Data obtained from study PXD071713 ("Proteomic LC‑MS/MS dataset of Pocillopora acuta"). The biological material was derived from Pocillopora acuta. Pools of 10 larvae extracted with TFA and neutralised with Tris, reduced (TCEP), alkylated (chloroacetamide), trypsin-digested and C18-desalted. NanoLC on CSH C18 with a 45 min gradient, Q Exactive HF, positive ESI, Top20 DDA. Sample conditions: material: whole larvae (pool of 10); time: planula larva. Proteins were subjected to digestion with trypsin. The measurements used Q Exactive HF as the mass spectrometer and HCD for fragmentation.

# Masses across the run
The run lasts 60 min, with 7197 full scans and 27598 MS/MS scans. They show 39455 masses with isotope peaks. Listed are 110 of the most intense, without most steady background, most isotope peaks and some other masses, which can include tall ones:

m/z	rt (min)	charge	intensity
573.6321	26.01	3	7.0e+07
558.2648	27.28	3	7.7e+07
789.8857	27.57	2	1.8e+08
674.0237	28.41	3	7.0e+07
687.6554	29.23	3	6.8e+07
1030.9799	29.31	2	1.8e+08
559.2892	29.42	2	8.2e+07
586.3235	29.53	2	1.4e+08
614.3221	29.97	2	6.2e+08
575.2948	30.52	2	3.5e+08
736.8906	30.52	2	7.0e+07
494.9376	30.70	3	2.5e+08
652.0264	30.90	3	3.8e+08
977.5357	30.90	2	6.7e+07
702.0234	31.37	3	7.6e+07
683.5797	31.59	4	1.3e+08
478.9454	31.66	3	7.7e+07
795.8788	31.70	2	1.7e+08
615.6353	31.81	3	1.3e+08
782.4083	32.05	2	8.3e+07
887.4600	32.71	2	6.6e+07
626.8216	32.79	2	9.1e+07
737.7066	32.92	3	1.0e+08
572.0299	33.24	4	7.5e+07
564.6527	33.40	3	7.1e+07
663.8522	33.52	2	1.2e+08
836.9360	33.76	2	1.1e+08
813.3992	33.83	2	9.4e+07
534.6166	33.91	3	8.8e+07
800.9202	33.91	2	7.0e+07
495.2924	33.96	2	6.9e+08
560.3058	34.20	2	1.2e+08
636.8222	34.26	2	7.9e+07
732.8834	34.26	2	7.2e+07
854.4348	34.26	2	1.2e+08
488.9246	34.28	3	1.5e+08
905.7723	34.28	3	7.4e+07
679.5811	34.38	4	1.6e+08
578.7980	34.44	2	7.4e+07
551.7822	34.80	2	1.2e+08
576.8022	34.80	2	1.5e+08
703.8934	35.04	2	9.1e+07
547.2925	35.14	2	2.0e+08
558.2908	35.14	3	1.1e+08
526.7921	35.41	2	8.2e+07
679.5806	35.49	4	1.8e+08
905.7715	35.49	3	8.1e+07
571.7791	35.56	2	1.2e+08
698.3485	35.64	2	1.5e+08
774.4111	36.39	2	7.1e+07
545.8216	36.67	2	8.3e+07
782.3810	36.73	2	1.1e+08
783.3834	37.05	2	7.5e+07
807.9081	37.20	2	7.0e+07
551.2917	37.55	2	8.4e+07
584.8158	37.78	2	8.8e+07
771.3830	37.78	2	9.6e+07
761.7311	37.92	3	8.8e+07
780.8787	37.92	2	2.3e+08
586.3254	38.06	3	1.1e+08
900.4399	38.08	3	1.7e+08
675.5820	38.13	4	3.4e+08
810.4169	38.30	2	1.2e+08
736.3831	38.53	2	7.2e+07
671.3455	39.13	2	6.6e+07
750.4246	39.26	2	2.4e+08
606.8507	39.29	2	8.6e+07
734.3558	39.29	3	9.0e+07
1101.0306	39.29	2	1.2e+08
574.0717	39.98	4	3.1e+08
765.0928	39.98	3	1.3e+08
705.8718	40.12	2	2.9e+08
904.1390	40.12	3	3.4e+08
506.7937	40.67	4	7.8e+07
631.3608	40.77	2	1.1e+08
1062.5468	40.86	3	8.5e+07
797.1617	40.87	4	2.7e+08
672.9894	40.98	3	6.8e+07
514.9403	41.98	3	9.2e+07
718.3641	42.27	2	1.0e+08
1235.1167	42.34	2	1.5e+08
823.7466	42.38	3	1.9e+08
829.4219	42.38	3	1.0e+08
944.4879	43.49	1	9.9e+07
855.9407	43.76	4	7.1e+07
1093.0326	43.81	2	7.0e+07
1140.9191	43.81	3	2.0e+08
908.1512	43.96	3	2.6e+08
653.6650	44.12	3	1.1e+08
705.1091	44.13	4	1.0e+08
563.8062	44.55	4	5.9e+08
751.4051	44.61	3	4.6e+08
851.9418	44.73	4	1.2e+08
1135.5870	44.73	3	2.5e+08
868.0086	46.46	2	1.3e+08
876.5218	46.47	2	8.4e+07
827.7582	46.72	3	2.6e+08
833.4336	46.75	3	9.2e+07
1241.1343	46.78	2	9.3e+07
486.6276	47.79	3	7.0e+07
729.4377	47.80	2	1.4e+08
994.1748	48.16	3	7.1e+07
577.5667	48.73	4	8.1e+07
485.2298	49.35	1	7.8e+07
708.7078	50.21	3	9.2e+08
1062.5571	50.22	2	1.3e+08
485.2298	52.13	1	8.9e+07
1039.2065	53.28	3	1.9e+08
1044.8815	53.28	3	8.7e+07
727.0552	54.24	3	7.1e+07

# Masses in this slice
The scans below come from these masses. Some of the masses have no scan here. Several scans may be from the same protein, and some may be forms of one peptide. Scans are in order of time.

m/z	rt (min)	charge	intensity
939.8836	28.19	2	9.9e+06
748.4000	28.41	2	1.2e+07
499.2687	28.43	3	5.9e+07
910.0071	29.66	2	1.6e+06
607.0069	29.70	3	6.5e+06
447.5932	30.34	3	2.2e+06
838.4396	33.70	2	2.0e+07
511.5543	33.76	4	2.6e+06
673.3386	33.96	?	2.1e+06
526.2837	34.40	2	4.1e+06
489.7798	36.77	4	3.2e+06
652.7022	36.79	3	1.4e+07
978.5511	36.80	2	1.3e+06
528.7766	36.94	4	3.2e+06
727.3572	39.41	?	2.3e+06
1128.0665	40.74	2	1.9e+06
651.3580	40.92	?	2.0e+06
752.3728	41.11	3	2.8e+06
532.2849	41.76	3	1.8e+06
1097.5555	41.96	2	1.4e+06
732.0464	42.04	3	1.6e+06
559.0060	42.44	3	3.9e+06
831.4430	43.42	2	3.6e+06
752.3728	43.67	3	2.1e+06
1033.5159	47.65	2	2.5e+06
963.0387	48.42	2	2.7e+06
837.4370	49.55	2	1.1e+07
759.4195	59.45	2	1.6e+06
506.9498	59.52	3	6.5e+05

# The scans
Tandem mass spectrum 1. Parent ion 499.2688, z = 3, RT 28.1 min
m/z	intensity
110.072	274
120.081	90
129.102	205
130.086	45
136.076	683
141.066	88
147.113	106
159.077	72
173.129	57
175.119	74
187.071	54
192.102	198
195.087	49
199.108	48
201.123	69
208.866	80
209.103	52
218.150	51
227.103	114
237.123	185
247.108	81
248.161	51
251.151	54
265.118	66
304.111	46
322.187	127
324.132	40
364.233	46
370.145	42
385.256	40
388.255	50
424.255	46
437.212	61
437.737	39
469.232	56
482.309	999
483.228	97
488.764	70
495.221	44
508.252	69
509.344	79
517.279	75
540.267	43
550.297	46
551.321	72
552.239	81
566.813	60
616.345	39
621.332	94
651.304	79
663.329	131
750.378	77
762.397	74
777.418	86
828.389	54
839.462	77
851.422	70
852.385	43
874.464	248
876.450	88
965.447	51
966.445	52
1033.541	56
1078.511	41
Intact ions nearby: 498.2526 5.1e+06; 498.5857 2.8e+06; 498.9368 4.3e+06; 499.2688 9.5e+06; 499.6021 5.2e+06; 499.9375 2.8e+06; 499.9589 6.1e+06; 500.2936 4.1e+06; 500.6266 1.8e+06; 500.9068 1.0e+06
Ranked matches: {"YTVVGHELDPPIR": "99%"}
Labelled peaks: 175.119 y1 +R, 385.256 y3 +PI, 482.309 y4 +P, 839.462 y7 +ELD, 488.764 y8 2+ +H, 1033.541 y9 +G, 517.279 y9 2+, 566.813 y10 2+ +V, 616.345 y11 2+ +V, 265.118 b2 +YT, 247.108 b2-H2O, 237.123 a2, 173.129 internal TV-CO, 195.087 internal GH, 201.123 internal TV, 324.132 internal GHE, 437.212 internal GHEL, 495.221 internal HELD, 110.072 immonium H, 136.076 immonium Y

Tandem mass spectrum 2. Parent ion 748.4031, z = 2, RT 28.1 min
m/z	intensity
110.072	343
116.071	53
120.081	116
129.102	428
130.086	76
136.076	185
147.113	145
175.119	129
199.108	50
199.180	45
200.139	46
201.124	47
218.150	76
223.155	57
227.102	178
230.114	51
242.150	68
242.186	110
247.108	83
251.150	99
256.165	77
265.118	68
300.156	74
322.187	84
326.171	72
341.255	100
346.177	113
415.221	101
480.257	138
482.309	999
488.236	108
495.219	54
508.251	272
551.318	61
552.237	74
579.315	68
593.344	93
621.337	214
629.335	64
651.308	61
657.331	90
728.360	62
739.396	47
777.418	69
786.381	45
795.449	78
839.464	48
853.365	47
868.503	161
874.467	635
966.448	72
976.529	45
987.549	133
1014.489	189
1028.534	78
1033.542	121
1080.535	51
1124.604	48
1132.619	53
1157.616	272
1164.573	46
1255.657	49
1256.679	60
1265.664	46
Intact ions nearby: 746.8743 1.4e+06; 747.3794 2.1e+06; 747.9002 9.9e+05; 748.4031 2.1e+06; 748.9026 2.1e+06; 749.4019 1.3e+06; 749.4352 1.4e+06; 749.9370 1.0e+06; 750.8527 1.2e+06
Same neutral mass as scan 1, in a different charge state and at about the same time. Shared peaks include that scan's b2, y1, y4, y7 and y9.
Ranked matches: {"YTVVGHELDPPIR": "90%"}
Labelled peaks: 175.119 y1 +R, 482.309 y4 +PPI, 839.464 y7 +ELD, 976.529 y8 +H, 1033.542 y9 +G, 1132.619 y10 +V, 265.118 b2 +YT, 657.331 b6, 786.381 b7 +E, 1014.489 b9 +LD, 480.257 y8-NH3 2+, 247.108 b2-H2O, 346.177 b3-H2O, 739.396 parent-H2O 2+, 256.165 internal VVG, 326.171 internal LDP, 495.219 internal HELD, 110.072 immonium H, 136.076 immonium Y

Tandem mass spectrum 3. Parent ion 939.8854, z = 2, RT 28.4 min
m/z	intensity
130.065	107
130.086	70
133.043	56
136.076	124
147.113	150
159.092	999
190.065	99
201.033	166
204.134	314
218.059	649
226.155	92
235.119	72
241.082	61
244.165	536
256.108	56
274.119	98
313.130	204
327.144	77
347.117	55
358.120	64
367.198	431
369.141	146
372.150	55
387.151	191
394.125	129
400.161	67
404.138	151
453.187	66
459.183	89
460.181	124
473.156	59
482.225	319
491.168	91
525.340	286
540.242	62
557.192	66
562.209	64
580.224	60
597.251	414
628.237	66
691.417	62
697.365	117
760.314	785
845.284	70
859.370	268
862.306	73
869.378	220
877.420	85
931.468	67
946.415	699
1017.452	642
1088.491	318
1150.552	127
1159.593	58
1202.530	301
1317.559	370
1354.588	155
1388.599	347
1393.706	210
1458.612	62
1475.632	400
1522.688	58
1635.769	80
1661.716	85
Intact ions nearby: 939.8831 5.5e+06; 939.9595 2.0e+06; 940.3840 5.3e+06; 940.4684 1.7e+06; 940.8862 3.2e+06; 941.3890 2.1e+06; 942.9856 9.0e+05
Ranked matches: {"GC[+57.0215]WSADNAASVYDDYGK": "99%"}
Labelled peaks: 147.113 y1 +K, 204.134 y2 +G, 367.198 y3 +Y, 482.225 y4 +D, 597.251 y5 +D, 760.314 y6 +Y, 946.415 y8 +SV, 1017.452 y9 +A, 1088.491 y10 +A, 1202.530 y11 +N, 1317.559 y12 +D, 1388.599 y13 +A, 1475.632 y14 +S, 1661.716 y15 +W, 218.059 b2 +GC[+57.0215], 404.138 b3 +W, 491.168 b4 +S, 562.209 b5 +A, 130.086 y1-NH3, 580.224 y5-NH3, 1458.612 y14-NH3, 473.156 b4-H2O, 845.284 b8-NH3, 190.065 a2, 256.108 internal WS-H2O, 274.119 internal WS, 347.117 internal C[+57.0215]W, 372.150 internal ADNA, 394.125 internal YDD, 460.181 internal WSAD, 557.192 internal YDDY, 133.043 immonium C(cam), 136.076 immonium Y, 159.092 immonium W

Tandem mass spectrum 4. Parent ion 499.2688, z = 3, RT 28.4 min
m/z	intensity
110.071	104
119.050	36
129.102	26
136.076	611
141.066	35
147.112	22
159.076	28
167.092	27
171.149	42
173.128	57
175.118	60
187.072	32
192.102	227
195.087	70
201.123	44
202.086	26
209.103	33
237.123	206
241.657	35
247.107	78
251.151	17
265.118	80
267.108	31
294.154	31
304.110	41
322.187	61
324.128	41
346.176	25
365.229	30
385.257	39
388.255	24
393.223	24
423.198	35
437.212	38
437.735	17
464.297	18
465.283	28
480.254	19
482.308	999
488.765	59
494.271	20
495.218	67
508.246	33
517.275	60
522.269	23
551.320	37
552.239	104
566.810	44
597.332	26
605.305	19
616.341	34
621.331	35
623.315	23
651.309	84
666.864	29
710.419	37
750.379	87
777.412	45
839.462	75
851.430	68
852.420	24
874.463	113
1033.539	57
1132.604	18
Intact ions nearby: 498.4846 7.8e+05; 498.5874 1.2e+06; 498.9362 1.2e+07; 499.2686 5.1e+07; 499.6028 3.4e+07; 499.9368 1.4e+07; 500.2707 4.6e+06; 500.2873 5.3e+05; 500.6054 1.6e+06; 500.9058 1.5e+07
Same precursor as scan 1 and at about the same time. The peaks in common include that scan's y3, y4, y7, y8 2+, y9, y9 2+, y10 2+ and y11 2+.
Ranked matches: {"YTVVGHELDPPIR": "99%"}
Labelled peaks: 175.118 y1 +R, 385.257 y3 +PI, 482.308 y4 +P, 241.657 y4 2+, 597.332 y5 +D, 710.419 y6 +L, 839.462 y7 +E, 488.765 y8 2+ +H, 1033.539 y9 +G, 517.275 y9 2+, 1132.604 y10 +V, 566.810 y10 2+, 616.341 y11 2+ +V, 666.864 y12 2+ +T, 265.118 b2 +YT, 464.297 y4-H2O, 465.283 y4-NH3, 480.254 y8-NH3 2+, 247.107 b2-H2O, 346.176 b3-H2O, 237.123 a2, 167.092 internal GH-CO, 173.128 internal TV-CO, 195.087 internal GH, 201.123 internal TV, 267.108 internal HE, 294.154 internal VGH, 324.128 internal GHE, 393.223 internal VVGH, 423.198 internal VGHE, 437.212 internal GHEL, 495.218 internal HELD, 110.071 immonium H, 136.076 immonium Y

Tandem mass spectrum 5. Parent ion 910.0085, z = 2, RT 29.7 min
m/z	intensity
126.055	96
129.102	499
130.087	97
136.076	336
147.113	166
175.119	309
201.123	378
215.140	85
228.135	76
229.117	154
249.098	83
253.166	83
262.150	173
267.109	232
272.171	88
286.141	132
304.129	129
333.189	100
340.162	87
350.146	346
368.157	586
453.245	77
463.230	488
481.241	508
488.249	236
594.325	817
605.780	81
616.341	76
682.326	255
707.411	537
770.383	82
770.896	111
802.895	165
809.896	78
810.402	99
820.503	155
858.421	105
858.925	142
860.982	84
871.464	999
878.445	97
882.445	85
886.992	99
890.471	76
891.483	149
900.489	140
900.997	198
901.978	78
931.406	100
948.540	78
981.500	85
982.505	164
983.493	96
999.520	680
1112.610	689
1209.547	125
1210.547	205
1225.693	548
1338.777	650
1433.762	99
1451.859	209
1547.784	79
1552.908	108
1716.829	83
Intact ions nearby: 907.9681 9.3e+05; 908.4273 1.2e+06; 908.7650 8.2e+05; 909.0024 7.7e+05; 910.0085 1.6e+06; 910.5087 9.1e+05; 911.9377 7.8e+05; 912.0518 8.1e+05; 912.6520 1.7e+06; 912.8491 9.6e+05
Ranked matches: {"[+42.0106]-SHTILLIQPSAKPESR": "99%"}
Labelled peaks: 175.119 y1 +R, 262.150 y2 +S, 488.249 y4 +PE, 616.341 y5 +K, 871.464 y8 +PSA, 999.520 y9 +Q, 1112.610 y10 +I, 1225.693 y11 +L, 1338.777 y12 +L, 1451.859 y13 +I, 1552.908 y14 +T, 267.109 b2 +[+42.0106]-SH, 368.157 b3 +T, 481.241 b4 +I, 594.325 b5 +L, 707.411 b6 +L, 982.505 y9-NH3, 249.098 b2-H2O, 350.146 b3-H2O, 463.230 b4-H2O, 340.162 a3, 453.245 a4, 900.997 parent-H2O 2+, 215.140 internal TI

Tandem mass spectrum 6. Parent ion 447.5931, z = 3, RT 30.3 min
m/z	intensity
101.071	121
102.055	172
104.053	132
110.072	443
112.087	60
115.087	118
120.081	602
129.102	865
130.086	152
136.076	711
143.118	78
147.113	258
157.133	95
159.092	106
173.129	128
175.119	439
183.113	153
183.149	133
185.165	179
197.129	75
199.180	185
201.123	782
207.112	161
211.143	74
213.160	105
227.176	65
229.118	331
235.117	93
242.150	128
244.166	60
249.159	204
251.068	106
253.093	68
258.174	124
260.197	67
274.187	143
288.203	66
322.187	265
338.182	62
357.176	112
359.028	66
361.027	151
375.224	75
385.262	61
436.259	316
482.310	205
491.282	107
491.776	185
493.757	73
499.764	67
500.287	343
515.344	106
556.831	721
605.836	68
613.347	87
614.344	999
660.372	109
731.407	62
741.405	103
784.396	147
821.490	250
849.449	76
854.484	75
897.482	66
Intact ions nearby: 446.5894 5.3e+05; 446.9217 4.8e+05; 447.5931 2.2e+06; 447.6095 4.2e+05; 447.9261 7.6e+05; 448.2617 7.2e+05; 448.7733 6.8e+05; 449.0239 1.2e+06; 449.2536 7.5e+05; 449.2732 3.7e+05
Ranked matches: {"IDIQIQDALRR": "99%"}
Labelled peaks: 175.119 y1 +R, 515.344 y4 +ALR, 258.174 y4 2+, 436.259 y7 2+ +IQD, 500.287 y8 2+ +Q, 556.831 y9 2+ +I, 614.344 y10 2+ +D, 229.118 b2 +ID, 613.347 y5-NH3, 741.405 y6-NH3, 854.484 y7-NH3, 491.282 y8-H2O 2+, 491.776 y8-NH3 2+, 605.836 y10-NH3 2+, 201.123 a2, 357.176 internal DIQ, 101.071 immonium Q, 112.087 immonium R-NH3

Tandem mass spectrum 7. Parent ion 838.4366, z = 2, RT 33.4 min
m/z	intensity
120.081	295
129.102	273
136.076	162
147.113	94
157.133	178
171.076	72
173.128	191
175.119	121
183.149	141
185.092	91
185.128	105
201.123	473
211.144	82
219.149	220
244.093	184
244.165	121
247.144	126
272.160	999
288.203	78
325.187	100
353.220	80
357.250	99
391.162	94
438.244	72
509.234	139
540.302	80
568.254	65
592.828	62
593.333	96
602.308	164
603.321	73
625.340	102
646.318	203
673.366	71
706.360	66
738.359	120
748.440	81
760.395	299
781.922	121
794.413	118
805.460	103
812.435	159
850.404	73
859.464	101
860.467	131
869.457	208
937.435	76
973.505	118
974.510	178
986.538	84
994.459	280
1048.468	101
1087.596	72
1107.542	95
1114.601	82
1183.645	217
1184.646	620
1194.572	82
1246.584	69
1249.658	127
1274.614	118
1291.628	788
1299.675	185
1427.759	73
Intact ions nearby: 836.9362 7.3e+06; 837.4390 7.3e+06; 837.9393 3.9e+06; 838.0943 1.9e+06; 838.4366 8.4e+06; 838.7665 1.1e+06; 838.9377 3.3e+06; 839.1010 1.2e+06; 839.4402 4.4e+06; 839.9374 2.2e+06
Ranked matches: {"SIAIPSIGSGSSNNFPK": "99%"}
Labelled peaks: 147.113 y1 +K, 244.165 y2 +P, 850.404 y8, 937.435 y9 +S, 994.459 y10 +G, 1107.542 y11 +I, 1194.572 y12 +S, 1291.628 y13 +P, 646.318 y13 2+, 201.123 b2 +SI, 272.160 b3 +A, 129.102 y1-H2O, 173.128 a2, 120.081 immonium F

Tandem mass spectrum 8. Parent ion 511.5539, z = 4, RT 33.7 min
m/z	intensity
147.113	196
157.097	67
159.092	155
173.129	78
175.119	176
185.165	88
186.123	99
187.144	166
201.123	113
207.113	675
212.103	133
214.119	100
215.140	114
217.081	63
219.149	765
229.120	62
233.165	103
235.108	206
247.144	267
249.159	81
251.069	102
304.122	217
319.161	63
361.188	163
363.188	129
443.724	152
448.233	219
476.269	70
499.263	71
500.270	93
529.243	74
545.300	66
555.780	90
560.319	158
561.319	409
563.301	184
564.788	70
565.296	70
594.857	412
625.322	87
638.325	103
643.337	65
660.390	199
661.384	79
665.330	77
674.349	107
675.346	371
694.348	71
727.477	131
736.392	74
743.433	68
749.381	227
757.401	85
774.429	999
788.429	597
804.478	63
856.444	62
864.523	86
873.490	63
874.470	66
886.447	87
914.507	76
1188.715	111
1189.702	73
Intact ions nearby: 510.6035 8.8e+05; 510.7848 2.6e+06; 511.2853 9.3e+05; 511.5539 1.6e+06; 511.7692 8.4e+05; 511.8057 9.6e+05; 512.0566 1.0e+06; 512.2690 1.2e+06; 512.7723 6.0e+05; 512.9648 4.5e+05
Ranked matches: {"GVTIASGGVLPNIHPELLKK": "90%"}
Labelled peaks: 147.113 y1 +K, 727.477 y6, 864.523 y7 +H, 1188.715 y10 +PNI, 594.857 y10 2+, 157.097 b2 +GV, 643.337 b8, 625.322 b8-H2O
Probably mixed in: GDSFELHWSITDK (3+, m/z 512.24): 363.188 y3, 476.269 y4, 563.301 y5, 749.381 y6

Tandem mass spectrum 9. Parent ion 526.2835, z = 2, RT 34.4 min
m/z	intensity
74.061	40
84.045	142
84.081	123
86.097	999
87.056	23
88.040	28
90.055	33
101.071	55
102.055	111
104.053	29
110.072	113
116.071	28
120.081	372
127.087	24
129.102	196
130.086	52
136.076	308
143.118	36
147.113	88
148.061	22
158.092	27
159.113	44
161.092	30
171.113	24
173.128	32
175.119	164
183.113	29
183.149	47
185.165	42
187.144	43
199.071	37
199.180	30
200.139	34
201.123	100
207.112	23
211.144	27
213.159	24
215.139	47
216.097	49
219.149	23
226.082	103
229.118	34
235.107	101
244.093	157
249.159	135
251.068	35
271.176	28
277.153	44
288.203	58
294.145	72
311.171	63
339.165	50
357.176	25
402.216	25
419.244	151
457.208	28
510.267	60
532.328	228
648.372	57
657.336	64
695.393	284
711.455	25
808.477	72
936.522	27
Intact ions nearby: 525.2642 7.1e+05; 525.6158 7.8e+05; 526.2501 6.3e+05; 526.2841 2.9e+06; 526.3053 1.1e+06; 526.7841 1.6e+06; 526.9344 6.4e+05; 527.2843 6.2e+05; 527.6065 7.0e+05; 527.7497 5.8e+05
Ranked matches: {"ENIYIMLR": "99%"}
Labelled peaks: 175.119 y1 +R, 288.203 y2 +L, 419.244 y3 +M, 532.328 y4 +I, 695.393 y5 +Y, 808.477 y6 +I, 244.093 b2 +EN, 357.176 b3 +I, 158.092 y1-NH3, 271.176 y2-NH3, 402.216 y3-NH3, 226.082 b2-H2O, 339.165 b3-H2O, 102.055 a1, 216.097 a2, 249.159 internal IY-CO, 277.153 internal IY, 84.045 immonium E-H2O, 86.097 immonium L/I, 87.056 immonium N, 104.053 immonium M, 136.076 immonium Y

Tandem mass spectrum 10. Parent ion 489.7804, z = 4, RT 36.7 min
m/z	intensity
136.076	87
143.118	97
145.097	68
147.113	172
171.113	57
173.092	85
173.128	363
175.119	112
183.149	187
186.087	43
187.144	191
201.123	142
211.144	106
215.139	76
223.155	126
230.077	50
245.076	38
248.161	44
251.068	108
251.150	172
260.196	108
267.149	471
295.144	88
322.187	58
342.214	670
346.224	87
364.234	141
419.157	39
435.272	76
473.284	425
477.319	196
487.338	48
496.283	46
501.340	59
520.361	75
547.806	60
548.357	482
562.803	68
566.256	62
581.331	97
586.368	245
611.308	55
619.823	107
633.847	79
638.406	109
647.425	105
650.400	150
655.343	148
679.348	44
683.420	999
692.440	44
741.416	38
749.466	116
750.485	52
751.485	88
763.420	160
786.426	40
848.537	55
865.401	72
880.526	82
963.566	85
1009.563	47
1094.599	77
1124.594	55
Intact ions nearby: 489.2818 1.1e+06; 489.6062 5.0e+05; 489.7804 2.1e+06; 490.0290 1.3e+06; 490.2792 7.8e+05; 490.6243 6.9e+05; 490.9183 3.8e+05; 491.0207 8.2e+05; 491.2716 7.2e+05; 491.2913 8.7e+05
Ranked matches: {"HILLAVANDEELHQLLK": "99%"}
Labelled peaks: 147.113 y1 +K, 260.196 y2 +L, 187.144 y3 2+ +L, 501.340 y4 +Q, 638.406 y5 +H, 751.485 y6 +L, 880.526 y7 +E, 1009.563 y8 +E, 1124.594 y9 +D, 562.803 y9 2+, 619.823 y10 2+ +N, 655.343 y11 2+ +A, 251.150 b2 +HI, 364.234 b3 +L, 477.319 b4 +L, 548.357 b5 +A, 647.425 b6 +V, 496.283 y8-H2O 2+, 611.308 y10-NH3 2+, 346.224 b3-H2O, 223.155 a2, 520.361 a5
Probably mixed in: TVTAMDVVYALKR (3+, m/z 489.61): 175.119 y1, 201.123 b2, 487.338 y4, 650.400 y5, 749.466 y6, 848.537 y7, 963.566 y8, 1094.599 y9

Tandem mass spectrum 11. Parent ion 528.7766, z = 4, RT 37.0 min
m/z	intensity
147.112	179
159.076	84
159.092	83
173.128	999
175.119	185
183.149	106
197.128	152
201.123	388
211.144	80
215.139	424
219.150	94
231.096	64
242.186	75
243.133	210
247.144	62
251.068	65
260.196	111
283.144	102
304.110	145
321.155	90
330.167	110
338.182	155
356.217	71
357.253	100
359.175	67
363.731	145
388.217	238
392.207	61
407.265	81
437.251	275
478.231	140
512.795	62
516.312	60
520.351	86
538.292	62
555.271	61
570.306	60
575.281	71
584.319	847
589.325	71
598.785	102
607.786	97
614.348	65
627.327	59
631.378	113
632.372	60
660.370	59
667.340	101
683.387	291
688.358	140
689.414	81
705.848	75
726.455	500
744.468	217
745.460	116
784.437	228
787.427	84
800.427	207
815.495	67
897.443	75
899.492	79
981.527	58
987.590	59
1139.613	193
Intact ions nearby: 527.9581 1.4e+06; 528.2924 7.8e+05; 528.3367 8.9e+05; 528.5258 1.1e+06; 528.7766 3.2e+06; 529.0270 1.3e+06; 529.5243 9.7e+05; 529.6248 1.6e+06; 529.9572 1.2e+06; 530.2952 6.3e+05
Ranked matches: {"KKDYGTGFTESLTVFVYR at M+1": "90%"}
Labelled peaks: 175.119 y1 +R, 338.182 y2 +Y, 437.251 y3 +V, 584.319 y4 +F, 683.387 y5 +V, 784.437 y6 +T, 897.443 b8, 607.786 b11 2+ +TES, 321.155 y2-NH3, 575.281 b5-NH3, 555.271 b10-H2O 2+, 598.785 b11-H2O 2+, 705.848 b13-H2O 2+, 330.167 internal ESL

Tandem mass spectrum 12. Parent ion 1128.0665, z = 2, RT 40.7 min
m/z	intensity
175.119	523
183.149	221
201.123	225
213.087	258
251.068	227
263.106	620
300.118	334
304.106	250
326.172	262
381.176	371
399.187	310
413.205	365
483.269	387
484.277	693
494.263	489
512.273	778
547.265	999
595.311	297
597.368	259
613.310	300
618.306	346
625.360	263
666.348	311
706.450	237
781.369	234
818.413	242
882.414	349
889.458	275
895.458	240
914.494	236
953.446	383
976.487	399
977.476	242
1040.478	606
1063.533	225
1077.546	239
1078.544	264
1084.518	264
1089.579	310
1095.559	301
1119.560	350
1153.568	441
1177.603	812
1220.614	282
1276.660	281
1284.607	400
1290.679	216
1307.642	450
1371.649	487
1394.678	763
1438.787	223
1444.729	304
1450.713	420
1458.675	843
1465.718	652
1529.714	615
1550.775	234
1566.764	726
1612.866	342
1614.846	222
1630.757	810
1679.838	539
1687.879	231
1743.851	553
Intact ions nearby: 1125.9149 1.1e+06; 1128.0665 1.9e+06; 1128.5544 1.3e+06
Ranked matches: {"LPDSVLTASSMLSATYAPGM[+15.9949]AR": "45%", "IPDSVLTASSMLSATYAPGM[+15.9949]AR": "45%"}
The sequence fits with Ile and with Leu.
Labelled peaks, taking the likeliest candidate: 175.119 y1 +R, 547.265 y5, 618.306 y6 +A, 781.369 y7 +Y, 882.414 y8 +T, 953.446 y9 +A, 1040.478 y10 +S, 1153.568 y11 +L, 1284.607 y12 +M, 1371.649 y13 +S, 1458.675 y14 +S, 1529.714 y15 +A, 1630.757 y16 +T, 1743.851 y17 +L, 326.172 b3 +LPD, 413.205 b4 +S, 512.273 b5 +V, 625.360 b6 +L, 483.269 y5-CH4SO, 818.413 y8-CH4SO, 889.458 y9-CH4SO, 976.487 y10-CH4SO, 1089.579 y11-CH4SO, 1220.614 y12-CH4SO, 1307.642 y13-CH4SO, 1394.678 y14-CH4SO, 1465.718 y15-CH4SO, 1566.764 y16-CH4SO, 1679.838 y17-CH4SO, 494.263 b5-H2O, 183.149 a2, 484.277 a5, 1119.560 parent-NH3 2+, 201.123 internal LS, 213.087 internal PD, 300.118 internal PDS, 399.187 internal PDSV

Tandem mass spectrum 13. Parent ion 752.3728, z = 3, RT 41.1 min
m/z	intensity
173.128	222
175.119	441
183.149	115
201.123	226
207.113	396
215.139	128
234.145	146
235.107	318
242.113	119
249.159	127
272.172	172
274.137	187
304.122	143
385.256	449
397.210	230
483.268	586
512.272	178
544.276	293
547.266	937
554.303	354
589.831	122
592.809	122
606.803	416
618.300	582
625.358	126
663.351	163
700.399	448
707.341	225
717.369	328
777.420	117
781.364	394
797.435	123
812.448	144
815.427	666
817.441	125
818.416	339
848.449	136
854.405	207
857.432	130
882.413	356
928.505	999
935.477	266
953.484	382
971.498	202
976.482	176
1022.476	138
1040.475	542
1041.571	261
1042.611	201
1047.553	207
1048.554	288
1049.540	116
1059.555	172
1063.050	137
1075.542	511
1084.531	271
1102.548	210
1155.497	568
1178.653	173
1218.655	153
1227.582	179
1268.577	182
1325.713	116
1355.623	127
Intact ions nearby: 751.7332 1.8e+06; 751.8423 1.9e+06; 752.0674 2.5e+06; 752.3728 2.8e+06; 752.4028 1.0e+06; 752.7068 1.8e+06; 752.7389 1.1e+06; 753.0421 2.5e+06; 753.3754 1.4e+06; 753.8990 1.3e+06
Ranked matches: {"LPDSVLTASSMLSATYAPGM[+15.9949]AR": "50%", "IPDSVLTASSMLSATYAPGM[+15.9949]AR": "50%"}
The sequence fits with Ile and with Leu.
Labelled peaks, taking the likeliest candidate: 175.119 y1 +R, 547.266 y5, 274.137 y5 2+, 618.300 y6 +A, 781.364 y7 +Y, 882.413 y8 +T, 1040.475 y10 +SA, 512.272 b5, 625.358 b6 +L, 797.435 b8 +TA, 971.498 b10 +SS, 1102.548 b11 +M, 483.268 y5-CH4SO, 554.303 y6-CH4SO, 717.369 y7-CH4SO, 818.416 y8-CH4SO, 976.482 y10-CH4SO, 1022.476 y10-H2O, 953.484 b10-H2O, 1084.531 b11-H2O, 183.149 a2

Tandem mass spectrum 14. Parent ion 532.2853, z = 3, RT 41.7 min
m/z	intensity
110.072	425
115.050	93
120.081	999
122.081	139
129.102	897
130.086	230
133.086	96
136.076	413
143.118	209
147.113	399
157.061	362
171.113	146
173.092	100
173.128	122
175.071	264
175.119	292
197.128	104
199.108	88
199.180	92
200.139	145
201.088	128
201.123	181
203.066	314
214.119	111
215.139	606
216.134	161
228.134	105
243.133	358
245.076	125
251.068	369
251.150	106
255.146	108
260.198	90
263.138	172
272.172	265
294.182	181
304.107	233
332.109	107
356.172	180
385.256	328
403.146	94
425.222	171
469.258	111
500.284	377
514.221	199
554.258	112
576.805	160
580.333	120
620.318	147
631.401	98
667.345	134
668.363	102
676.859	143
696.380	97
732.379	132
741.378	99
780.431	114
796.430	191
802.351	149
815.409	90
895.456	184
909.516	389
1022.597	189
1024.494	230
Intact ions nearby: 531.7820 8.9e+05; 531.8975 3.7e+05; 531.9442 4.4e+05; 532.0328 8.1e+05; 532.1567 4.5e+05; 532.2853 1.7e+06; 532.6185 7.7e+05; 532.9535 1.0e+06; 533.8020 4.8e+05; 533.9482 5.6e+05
Ranked matches: {"LELSKEDLLEMFK": "99%"}
Labelled peaks: 147.113 y1 +K, 294.182 y2 +F, 425.222 y3 +M, 554.258 y4 +E, 667.345 y5 +L, 780.431 y6 +L, 895.456 y7 +D, 1024.494 y8 +E, 576.805 y9 2+ +K, 620.318 y10 2+ +S, 676.859 y11 2+ +L, 741.378 y12 2+ +E, 243.133 b2 +LE, 815.409 b7, 129.102 y1-H2O, 130.086 y1-NH3, 732.379 y12-H2O 2+, 215.139 a2, 120.081 immonium F

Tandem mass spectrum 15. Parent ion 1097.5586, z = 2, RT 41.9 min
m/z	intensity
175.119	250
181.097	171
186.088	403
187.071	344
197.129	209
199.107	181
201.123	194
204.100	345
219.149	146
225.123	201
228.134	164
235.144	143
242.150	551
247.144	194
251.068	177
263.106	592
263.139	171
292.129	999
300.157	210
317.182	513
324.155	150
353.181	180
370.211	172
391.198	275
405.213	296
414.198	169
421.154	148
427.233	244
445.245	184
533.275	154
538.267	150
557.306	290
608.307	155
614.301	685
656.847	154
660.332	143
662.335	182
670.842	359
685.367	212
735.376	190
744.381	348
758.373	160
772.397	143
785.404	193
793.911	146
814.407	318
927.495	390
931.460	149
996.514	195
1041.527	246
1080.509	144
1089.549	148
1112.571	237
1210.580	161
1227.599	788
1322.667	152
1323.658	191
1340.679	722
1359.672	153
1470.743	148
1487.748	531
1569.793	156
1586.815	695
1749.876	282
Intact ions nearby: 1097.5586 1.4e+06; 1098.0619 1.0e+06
Ranked matches: {"KTGNGVGAEINADIFVYQLQG": "99%"}
Labelled peaks: 204.100 y2 +QG, 317.182 y3 +L, 445.245 y4 +Q, 608.307 y5 +Y, 557.306 b6, 685.367 b8 +GA, 814.407 b9 +E, 927.495 b10 +I, 1041.527 b11 +N, 1112.571 b12 +A, 1227.599 b13 +D, 614.301 b13 2+, 1340.679 b14 +I, 670.842 b14 2+, 1487.748 b15 +F, 744.381 b15 2+, 1586.815 b16 +V, 793.911 b16 2+, 1749.876 b17 +Y, 186.088 y2-H2O, 187.071 y2-NH3, 300.157 y3-NH3, 427.233 y4-H2O, 1210.580 b13-NH3, 1322.667 b14-H2O, 1323.658 b14-NH3, 662.335 b14-NH3 2+, 1470.743 b15-NH3, 735.376 b15-H2O 2+, 1569.793 b16-NH3, 785.404 b16-NH3 2+, 219.149 internal FV-CO, 228.134 internal IN, 235.144 internal VY-CO, 242.150 internal QL, 247.144 internal FV, 263.139 internal VY, 292.129 internal YQ, 370.211 internal QLQ, 391.198 internal VYQ, 405.213 internal YQL, 414.198 internal INAD, 533.275 internal YQLQ, 538.267 internal FVYQ

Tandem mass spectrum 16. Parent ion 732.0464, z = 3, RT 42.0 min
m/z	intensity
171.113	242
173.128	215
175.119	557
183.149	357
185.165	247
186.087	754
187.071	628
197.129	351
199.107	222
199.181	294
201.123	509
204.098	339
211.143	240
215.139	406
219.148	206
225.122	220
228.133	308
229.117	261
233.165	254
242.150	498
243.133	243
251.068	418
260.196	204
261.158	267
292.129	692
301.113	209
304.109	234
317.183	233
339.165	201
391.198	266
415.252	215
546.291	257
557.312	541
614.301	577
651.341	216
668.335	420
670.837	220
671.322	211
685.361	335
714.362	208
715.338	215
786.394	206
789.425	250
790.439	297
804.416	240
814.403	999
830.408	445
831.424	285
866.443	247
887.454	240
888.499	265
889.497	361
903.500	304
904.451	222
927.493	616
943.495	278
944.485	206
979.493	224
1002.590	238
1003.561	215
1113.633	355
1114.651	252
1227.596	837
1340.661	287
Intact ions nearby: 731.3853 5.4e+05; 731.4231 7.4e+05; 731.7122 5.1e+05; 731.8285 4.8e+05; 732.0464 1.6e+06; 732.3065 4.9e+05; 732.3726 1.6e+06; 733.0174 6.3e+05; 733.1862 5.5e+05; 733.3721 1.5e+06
Same neutral mass as scan 15, in a different charge state and at about the same time. Recurring here: scan 15's b9, b10, b13, b13 2+, b14, b14 2+, y2 and y3.
Ranked matches: {"KTGNGVGAEINADIFVYQLQG": "90%"}
Labelled peaks: 204.098 y2 +QG, 317.183 y3 +L, 557.312 b6, 685.361 b8 +GA, 814.403 b9 +E, 927.493 b10 +I, 1227.596 b13 +NAD, 614.301 b13 2+, 1340.661 b14 +I, 670.837 b14 2+, 186.087 y2-H2O, 187.071 y2-NH3, 668.335 b8-NH3, 866.443 b17-H2O 2+, 228.133 internal VGA, 301.113 internal NAD, 391.198 internal VYQ

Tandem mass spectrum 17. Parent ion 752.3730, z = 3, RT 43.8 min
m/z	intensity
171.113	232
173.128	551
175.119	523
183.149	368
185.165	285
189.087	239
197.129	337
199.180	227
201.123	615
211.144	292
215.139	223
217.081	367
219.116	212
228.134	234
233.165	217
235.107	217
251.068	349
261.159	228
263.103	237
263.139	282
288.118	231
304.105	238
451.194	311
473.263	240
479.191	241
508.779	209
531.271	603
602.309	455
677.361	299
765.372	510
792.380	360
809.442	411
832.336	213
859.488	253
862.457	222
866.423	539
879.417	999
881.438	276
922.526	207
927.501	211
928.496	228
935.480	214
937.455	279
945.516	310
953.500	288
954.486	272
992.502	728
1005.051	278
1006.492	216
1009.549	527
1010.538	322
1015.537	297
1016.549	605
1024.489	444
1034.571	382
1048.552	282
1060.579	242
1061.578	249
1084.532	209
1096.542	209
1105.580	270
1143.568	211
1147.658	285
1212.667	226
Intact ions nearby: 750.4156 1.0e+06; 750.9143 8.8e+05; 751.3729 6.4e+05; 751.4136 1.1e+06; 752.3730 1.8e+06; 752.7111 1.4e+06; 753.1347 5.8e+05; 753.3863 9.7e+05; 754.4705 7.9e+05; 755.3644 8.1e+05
Ranked matches: {"LPDSVLTASSM[+15.9949]LSATYAPGMAR": "45%", "IPDSVLTASSM[+15.9949]LSATYAPGMAR": "45%"}
The sequence fits with Ile and with Leu.
Labelled peaks, taking the likeliest candidate: 175.119 y1 +R, 531.271 y5, 602.309 y6 +A, 765.372 y7 +Y, 866.423 y8 +T, 937.455 y9 +A, 1024.489 y10 +S, 211.144 b2 +LP, 953.500 b10-H2O, 183.149 a2

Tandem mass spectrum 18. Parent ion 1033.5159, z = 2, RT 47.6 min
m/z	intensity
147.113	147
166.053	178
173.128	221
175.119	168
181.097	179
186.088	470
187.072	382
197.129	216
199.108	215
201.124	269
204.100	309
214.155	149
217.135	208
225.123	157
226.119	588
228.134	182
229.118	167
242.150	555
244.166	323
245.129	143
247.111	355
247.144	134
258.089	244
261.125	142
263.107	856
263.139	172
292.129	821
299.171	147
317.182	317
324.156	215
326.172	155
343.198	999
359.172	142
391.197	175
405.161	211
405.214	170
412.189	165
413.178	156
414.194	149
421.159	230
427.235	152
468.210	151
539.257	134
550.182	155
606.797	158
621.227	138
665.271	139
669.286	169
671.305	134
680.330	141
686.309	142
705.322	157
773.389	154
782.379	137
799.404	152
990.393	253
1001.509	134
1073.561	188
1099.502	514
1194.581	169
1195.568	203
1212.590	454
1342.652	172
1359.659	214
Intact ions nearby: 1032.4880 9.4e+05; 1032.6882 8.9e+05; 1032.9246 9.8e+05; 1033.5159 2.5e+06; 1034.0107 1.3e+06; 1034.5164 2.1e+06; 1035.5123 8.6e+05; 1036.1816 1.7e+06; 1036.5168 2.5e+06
Compared with scan 15, this peptide measures about 128.09 Da lighter. The peaks in common include that scan's y2 and y3. Moved by the same mass: scan 15's b9 to 686.309 (b8 here), b10 to 799.404 (b9 here), b13 to 1099.502 (b12 here), b14 to 1212.590 (b13 here), b15 to 1359.659 (b14 here).
Ranked matches: {"TGNGVGAEINADIFVYQLQG": "90%"}
Labelled peaks: 204.100 y2 +QG, 317.182 y3 +L, 686.309 b8, 799.404 b9 +I, 1099.502 b12 +NAD, 1212.590 b13 +I, 1359.659 b14 +F, 186.088 y2-H2O, 187.072 y2-NH3, 299.171 y3-H2O, 427.235 y4-H2O, 412.189 b5-NH3, 539.257 b7-H2O, 669.286 b8-NH3, 782.379 b9-NH3, 1194.581 b13-H2O, 1195.568 b13-NH3, 1342.652 b14-NH3, 245.129 a3, 228.134 internal VGA, 391.197 internal VYQ, 405.214 internal YQL

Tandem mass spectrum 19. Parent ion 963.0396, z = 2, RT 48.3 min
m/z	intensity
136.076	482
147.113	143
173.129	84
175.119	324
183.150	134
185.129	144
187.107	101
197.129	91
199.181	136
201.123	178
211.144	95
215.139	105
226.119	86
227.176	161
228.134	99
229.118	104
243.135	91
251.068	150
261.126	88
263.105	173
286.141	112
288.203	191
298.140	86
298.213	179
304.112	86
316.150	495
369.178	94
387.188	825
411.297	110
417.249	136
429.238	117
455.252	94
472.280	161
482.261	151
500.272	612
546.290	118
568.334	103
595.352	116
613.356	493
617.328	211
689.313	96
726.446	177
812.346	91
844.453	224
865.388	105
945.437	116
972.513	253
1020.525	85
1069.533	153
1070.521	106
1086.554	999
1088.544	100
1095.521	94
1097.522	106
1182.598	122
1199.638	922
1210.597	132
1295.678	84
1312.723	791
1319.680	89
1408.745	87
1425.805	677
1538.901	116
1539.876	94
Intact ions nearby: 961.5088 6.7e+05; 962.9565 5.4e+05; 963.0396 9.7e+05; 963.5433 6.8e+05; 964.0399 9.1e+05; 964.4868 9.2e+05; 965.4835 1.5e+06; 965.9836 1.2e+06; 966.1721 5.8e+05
Ranked matches: {"SDIAILLINQNIAEEIR": "98%"}
Labelled peaks: 175.119 y1 +R, 288.203 y2 +I, 417.249 y3 +E, 546.290 y4 +E, 617.328 y5 +A, 844.453 y7 +NI, 972.513 y8 +Q, 1086.554 y9 +N, 1199.638 y10 +I, 1312.723 y11 +L, 1425.805 y12 +L, 1538.901 y13 +I, 316.150 b3 +SDI, 387.188 b4 +A, 500.272 b5 +I, 613.356 b6 +L, 726.446 b7 +L, 1069.533 y9-NH3, 298.140 b3-H2O, 369.178 b4-H2O, 482.261 b5-H2O, 472.280 a5, 185.129 internal IA, 199.181 internal IL-CO, 201.123 internal DI-CO, 215.139 internal EI-CO, 227.176 internal IL, 228.134 internal IN, 229.118 internal DI, 243.135 internal EI, 298.213 internal IAI, 411.297 internal IAIL

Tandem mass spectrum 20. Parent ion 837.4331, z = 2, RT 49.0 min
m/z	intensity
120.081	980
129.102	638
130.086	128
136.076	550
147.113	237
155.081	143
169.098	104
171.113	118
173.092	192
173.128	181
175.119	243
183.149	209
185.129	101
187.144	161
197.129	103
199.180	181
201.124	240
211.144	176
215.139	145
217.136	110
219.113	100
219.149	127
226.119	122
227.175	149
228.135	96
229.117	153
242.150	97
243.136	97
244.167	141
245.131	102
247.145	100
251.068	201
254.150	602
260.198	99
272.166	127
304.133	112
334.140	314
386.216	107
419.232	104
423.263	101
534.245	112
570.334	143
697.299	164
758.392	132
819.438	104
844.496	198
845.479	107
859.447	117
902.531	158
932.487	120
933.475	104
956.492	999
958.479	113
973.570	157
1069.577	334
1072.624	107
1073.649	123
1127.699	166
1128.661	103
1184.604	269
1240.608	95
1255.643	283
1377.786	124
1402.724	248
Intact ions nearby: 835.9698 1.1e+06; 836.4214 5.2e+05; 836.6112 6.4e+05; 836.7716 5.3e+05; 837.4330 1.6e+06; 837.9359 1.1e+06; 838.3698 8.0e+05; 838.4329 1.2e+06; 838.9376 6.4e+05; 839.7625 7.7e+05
Ranked matches: {"ATVFADLPTGMFYLK": "99%"}
Labelled peaks: 147.113 y1 +K, 260.198 y2 +L, 423.263 y3 +Y, 570.334 y4 +F, 758.392 y6 +GM, 859.447 y7 +T, 956.492 y8 +P, 1069.577 y9 +L, 1184.604 y10 +D, 1255.643 y11 +A, 1402.724 y12 +F, 173.092 b2 +AT, 272.166 b3 +V, 419.232 b4 +F, 129.102 y1-H2O, 130.086 y1-NH3, 155.081 b2-H2O, 254.150 b3-H2O, 244.167 a3, 173.128 internal TV-CO, 183.149 internal LP-CO, 201.124 internal TV, 211.144 internal LP, 219.113 internal FA, 219.149 internal VF-CO, 229.117 internal DL, 247.145 internal VF, 334.140 internal FAD, 120.081 immonium F, 136.076 immonium Y

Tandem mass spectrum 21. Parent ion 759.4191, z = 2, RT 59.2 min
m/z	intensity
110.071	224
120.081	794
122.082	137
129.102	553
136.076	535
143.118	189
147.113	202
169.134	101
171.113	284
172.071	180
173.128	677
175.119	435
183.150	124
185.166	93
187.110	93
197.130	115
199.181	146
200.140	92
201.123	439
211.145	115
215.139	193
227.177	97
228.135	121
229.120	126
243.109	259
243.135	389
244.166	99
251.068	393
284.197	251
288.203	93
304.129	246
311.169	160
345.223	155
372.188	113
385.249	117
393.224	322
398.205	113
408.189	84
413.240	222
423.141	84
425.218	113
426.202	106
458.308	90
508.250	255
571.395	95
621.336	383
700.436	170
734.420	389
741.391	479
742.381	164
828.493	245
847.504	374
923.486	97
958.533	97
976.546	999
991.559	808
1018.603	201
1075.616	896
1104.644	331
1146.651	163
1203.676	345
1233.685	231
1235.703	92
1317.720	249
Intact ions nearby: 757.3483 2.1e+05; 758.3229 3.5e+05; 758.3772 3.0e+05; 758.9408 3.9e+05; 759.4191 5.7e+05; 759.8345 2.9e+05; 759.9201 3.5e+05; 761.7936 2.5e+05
Ranked matches: {"ISNQVELTEKSAAK": "90%"}
Labelled peaks: 147.113 y1 +K, 734.420 y7, 847.504 y8 +L, 976.546 y9 +E, 1075.616 y10 +V, 1203.676 y11 +Q, 1317.720 y12 +N, 958.533 y9-H2O, 425.218 b4-H2O, 426.202 b4-NH3, 173.128 a2

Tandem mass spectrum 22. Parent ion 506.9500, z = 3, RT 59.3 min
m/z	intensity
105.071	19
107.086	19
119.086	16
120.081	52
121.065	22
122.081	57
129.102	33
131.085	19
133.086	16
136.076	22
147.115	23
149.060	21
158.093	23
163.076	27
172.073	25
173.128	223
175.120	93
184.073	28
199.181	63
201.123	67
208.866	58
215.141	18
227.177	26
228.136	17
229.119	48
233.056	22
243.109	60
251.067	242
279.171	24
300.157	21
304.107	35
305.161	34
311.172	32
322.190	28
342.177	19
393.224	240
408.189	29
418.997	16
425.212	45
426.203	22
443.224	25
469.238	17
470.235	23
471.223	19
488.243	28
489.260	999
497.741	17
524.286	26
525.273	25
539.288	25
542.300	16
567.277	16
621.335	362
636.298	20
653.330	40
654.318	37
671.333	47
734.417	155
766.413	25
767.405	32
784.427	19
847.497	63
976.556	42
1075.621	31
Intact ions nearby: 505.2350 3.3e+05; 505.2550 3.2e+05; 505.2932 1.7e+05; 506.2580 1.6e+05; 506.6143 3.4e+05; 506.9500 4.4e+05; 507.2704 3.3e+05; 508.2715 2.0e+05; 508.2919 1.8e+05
Ranked matches: {"ISNQVELTEKSAAK at M+1": "70%", "something unlisted": "30%"}
Labelled peaks: 147.115 y1 +K, 734.417 y7, 847.497 y8 +L, 976.556 y9 +E, 1075.621 y10 +V, 201.123 b2 +IS, 443.224 b4 +NQ, 542.300 b5 +V, 671.333 b6 +E, 784.427 b7 +L, 129.102 y1-H2O, 425.212 b4-H2O, 426.203 b4-NH3, 524.286 b5-H2O, 525.273 b5-NH3, 653.330 b6-H2O, 654.318 b6-NH3, 766.413 b7-H2O, 767.405 b7-NH3, 173.128 a2, 471.223 internal NQVE

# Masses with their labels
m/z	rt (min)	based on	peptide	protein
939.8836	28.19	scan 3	GC[+57.0215]WSADNAASVYDDYGK	F5/8 type C domain-containing protein (A0AAU9WC68)
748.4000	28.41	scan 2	YTVVGHELDPPIR	F5/8 type C domain-containing protein (A0AAU9WC68)
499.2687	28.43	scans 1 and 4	YTVVGHELDPPIR	F5/8 type C domain-containing protein (A0AAU9WC68)
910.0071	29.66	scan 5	[+42.0106]-SHTILLIQPSAKPESR	Enhancer of rudimentary homolog (A0A3M6TRH9)
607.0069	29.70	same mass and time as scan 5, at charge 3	[+42.0106]-SHTILLIQPSAKPESR	Enhancer of rudimentary homolog (A0A3M6TRH9)
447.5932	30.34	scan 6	IDIQIQDALRR	threonine--tRNA ligase (A0A3M6TR43)
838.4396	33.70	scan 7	SIAIPSIGSGSSNNFPK	Macro domain-containing protein (A0A3M6UK74)
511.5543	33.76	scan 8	GVTIASGGVLPNIHPELLKK	Macro domain-containing protein (A0A3M6UK74)
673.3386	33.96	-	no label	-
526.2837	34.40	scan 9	ENIYIMLR	Enhancer of rudimentary homolog (A0A3M6TRH9)
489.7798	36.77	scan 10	HILLAVANDEELHQLLK	Macro domain-containing protein (A0A3M6UK74)
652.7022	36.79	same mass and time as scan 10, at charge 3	HILLAVANDEELHQLLK	Macro domain-containing protein (A0A3M6UK74)
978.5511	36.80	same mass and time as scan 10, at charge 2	HILLAVANDEELHQLLK	Macro domain-containing protein (A0A3M6UK74)
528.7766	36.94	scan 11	KKDYGTGFTESLTVFVYR at M+1	F5/8 type C domain-containing protein (A0AAU9WC68)
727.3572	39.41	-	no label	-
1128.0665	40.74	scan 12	LPDSVLTASSMLSATYAPGM[+15.9949]AR (I or L uncertain)	F5/8 type C domain-containing protein (A0AAU9WC68)
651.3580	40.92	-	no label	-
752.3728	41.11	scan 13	LPDSVLTASSMLSATYAPGM[+15.9949]AR (I or L uncertain)	F5/8 type C domain-containing protein (A0AAU9WC68)
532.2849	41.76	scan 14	LELSKEDLLEMFK	threonine--tRNA ligase (A0A3M6TR43)
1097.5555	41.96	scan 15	KTGNGVGAEINADIFVYQLQG	F5/8 type C domain-containing protein (A0AAU9WC68)
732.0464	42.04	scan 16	KTGNGVGAEINADIFVYQLQG	F5/8 type C domain-containing protein (A0AAU9WC68)
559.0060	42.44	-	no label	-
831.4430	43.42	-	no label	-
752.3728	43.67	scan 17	LPDSVLTASSM[+15.9949]LSATYAPGMAR (I or L uncertain)	F5/8 type C domain-containing protein (A0AAU9WC68)
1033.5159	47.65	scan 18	TGNGVGAEINADIFVYQLQG	F5/8 type C domain-containing protein (A0AAU9WC68)
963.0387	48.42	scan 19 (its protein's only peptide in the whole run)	SDIAILLINQNIAEEIR	V-type proton ATPase subunit F (A0A3M6T8V5) (rests on one peptide)
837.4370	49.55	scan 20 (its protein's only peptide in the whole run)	ATVFADLPTGMFYLK	Uncharacterized protein (A0A3M6T4P4) (rests on one peptide)
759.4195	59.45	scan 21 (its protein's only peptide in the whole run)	ISNQVELTEKSAAK	Uncharacterized protein (A0A3M6V5H6) (rests on one peptide)
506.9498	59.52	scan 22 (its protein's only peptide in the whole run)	ISNQVELTEKSAAK at M+1 (uncertain)	Uncharacterized protein (A0A3M6V5H6), if the peptide is right (rests on one peptide)

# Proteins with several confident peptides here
- Scans 1, 2, 3, 4, 11, 12, 13, 15, 16, 17 and 18: 6 peptides of F5/8 type C domain-containing protein (PMEA_00001637, A0AAU9WC68, Pocillopora meandrina). These scans cover residues 1132-1153, 1235-1247, 1652-1669, 1729-1745 and 1754-1774 of its 1774 residues.
- Scans 5 and 9: 2 peptides of Enhancer of rudimentary homolog (pdam_00017582, A0A3M6TRH9, Pocillopora damicornis). These scans cover residues 2-17 and 90-97 of its 102 residues.
- Scans 6 and 14: 2 peptides of threonine--tRNA ligase (pdam_00017062, A0A3M6TR43, Pocillopora damicornis). These scans cover residues 268-280 and 581-591 of its 709 residues.
- Scans 7, 8 and 10: 3 peptides of Macro domain-containing protein (pdam_00014900, A0A3M6UK74, Pocillopora damicornis). These scans cover residues 82-118 and 313-329 of its 377 residues.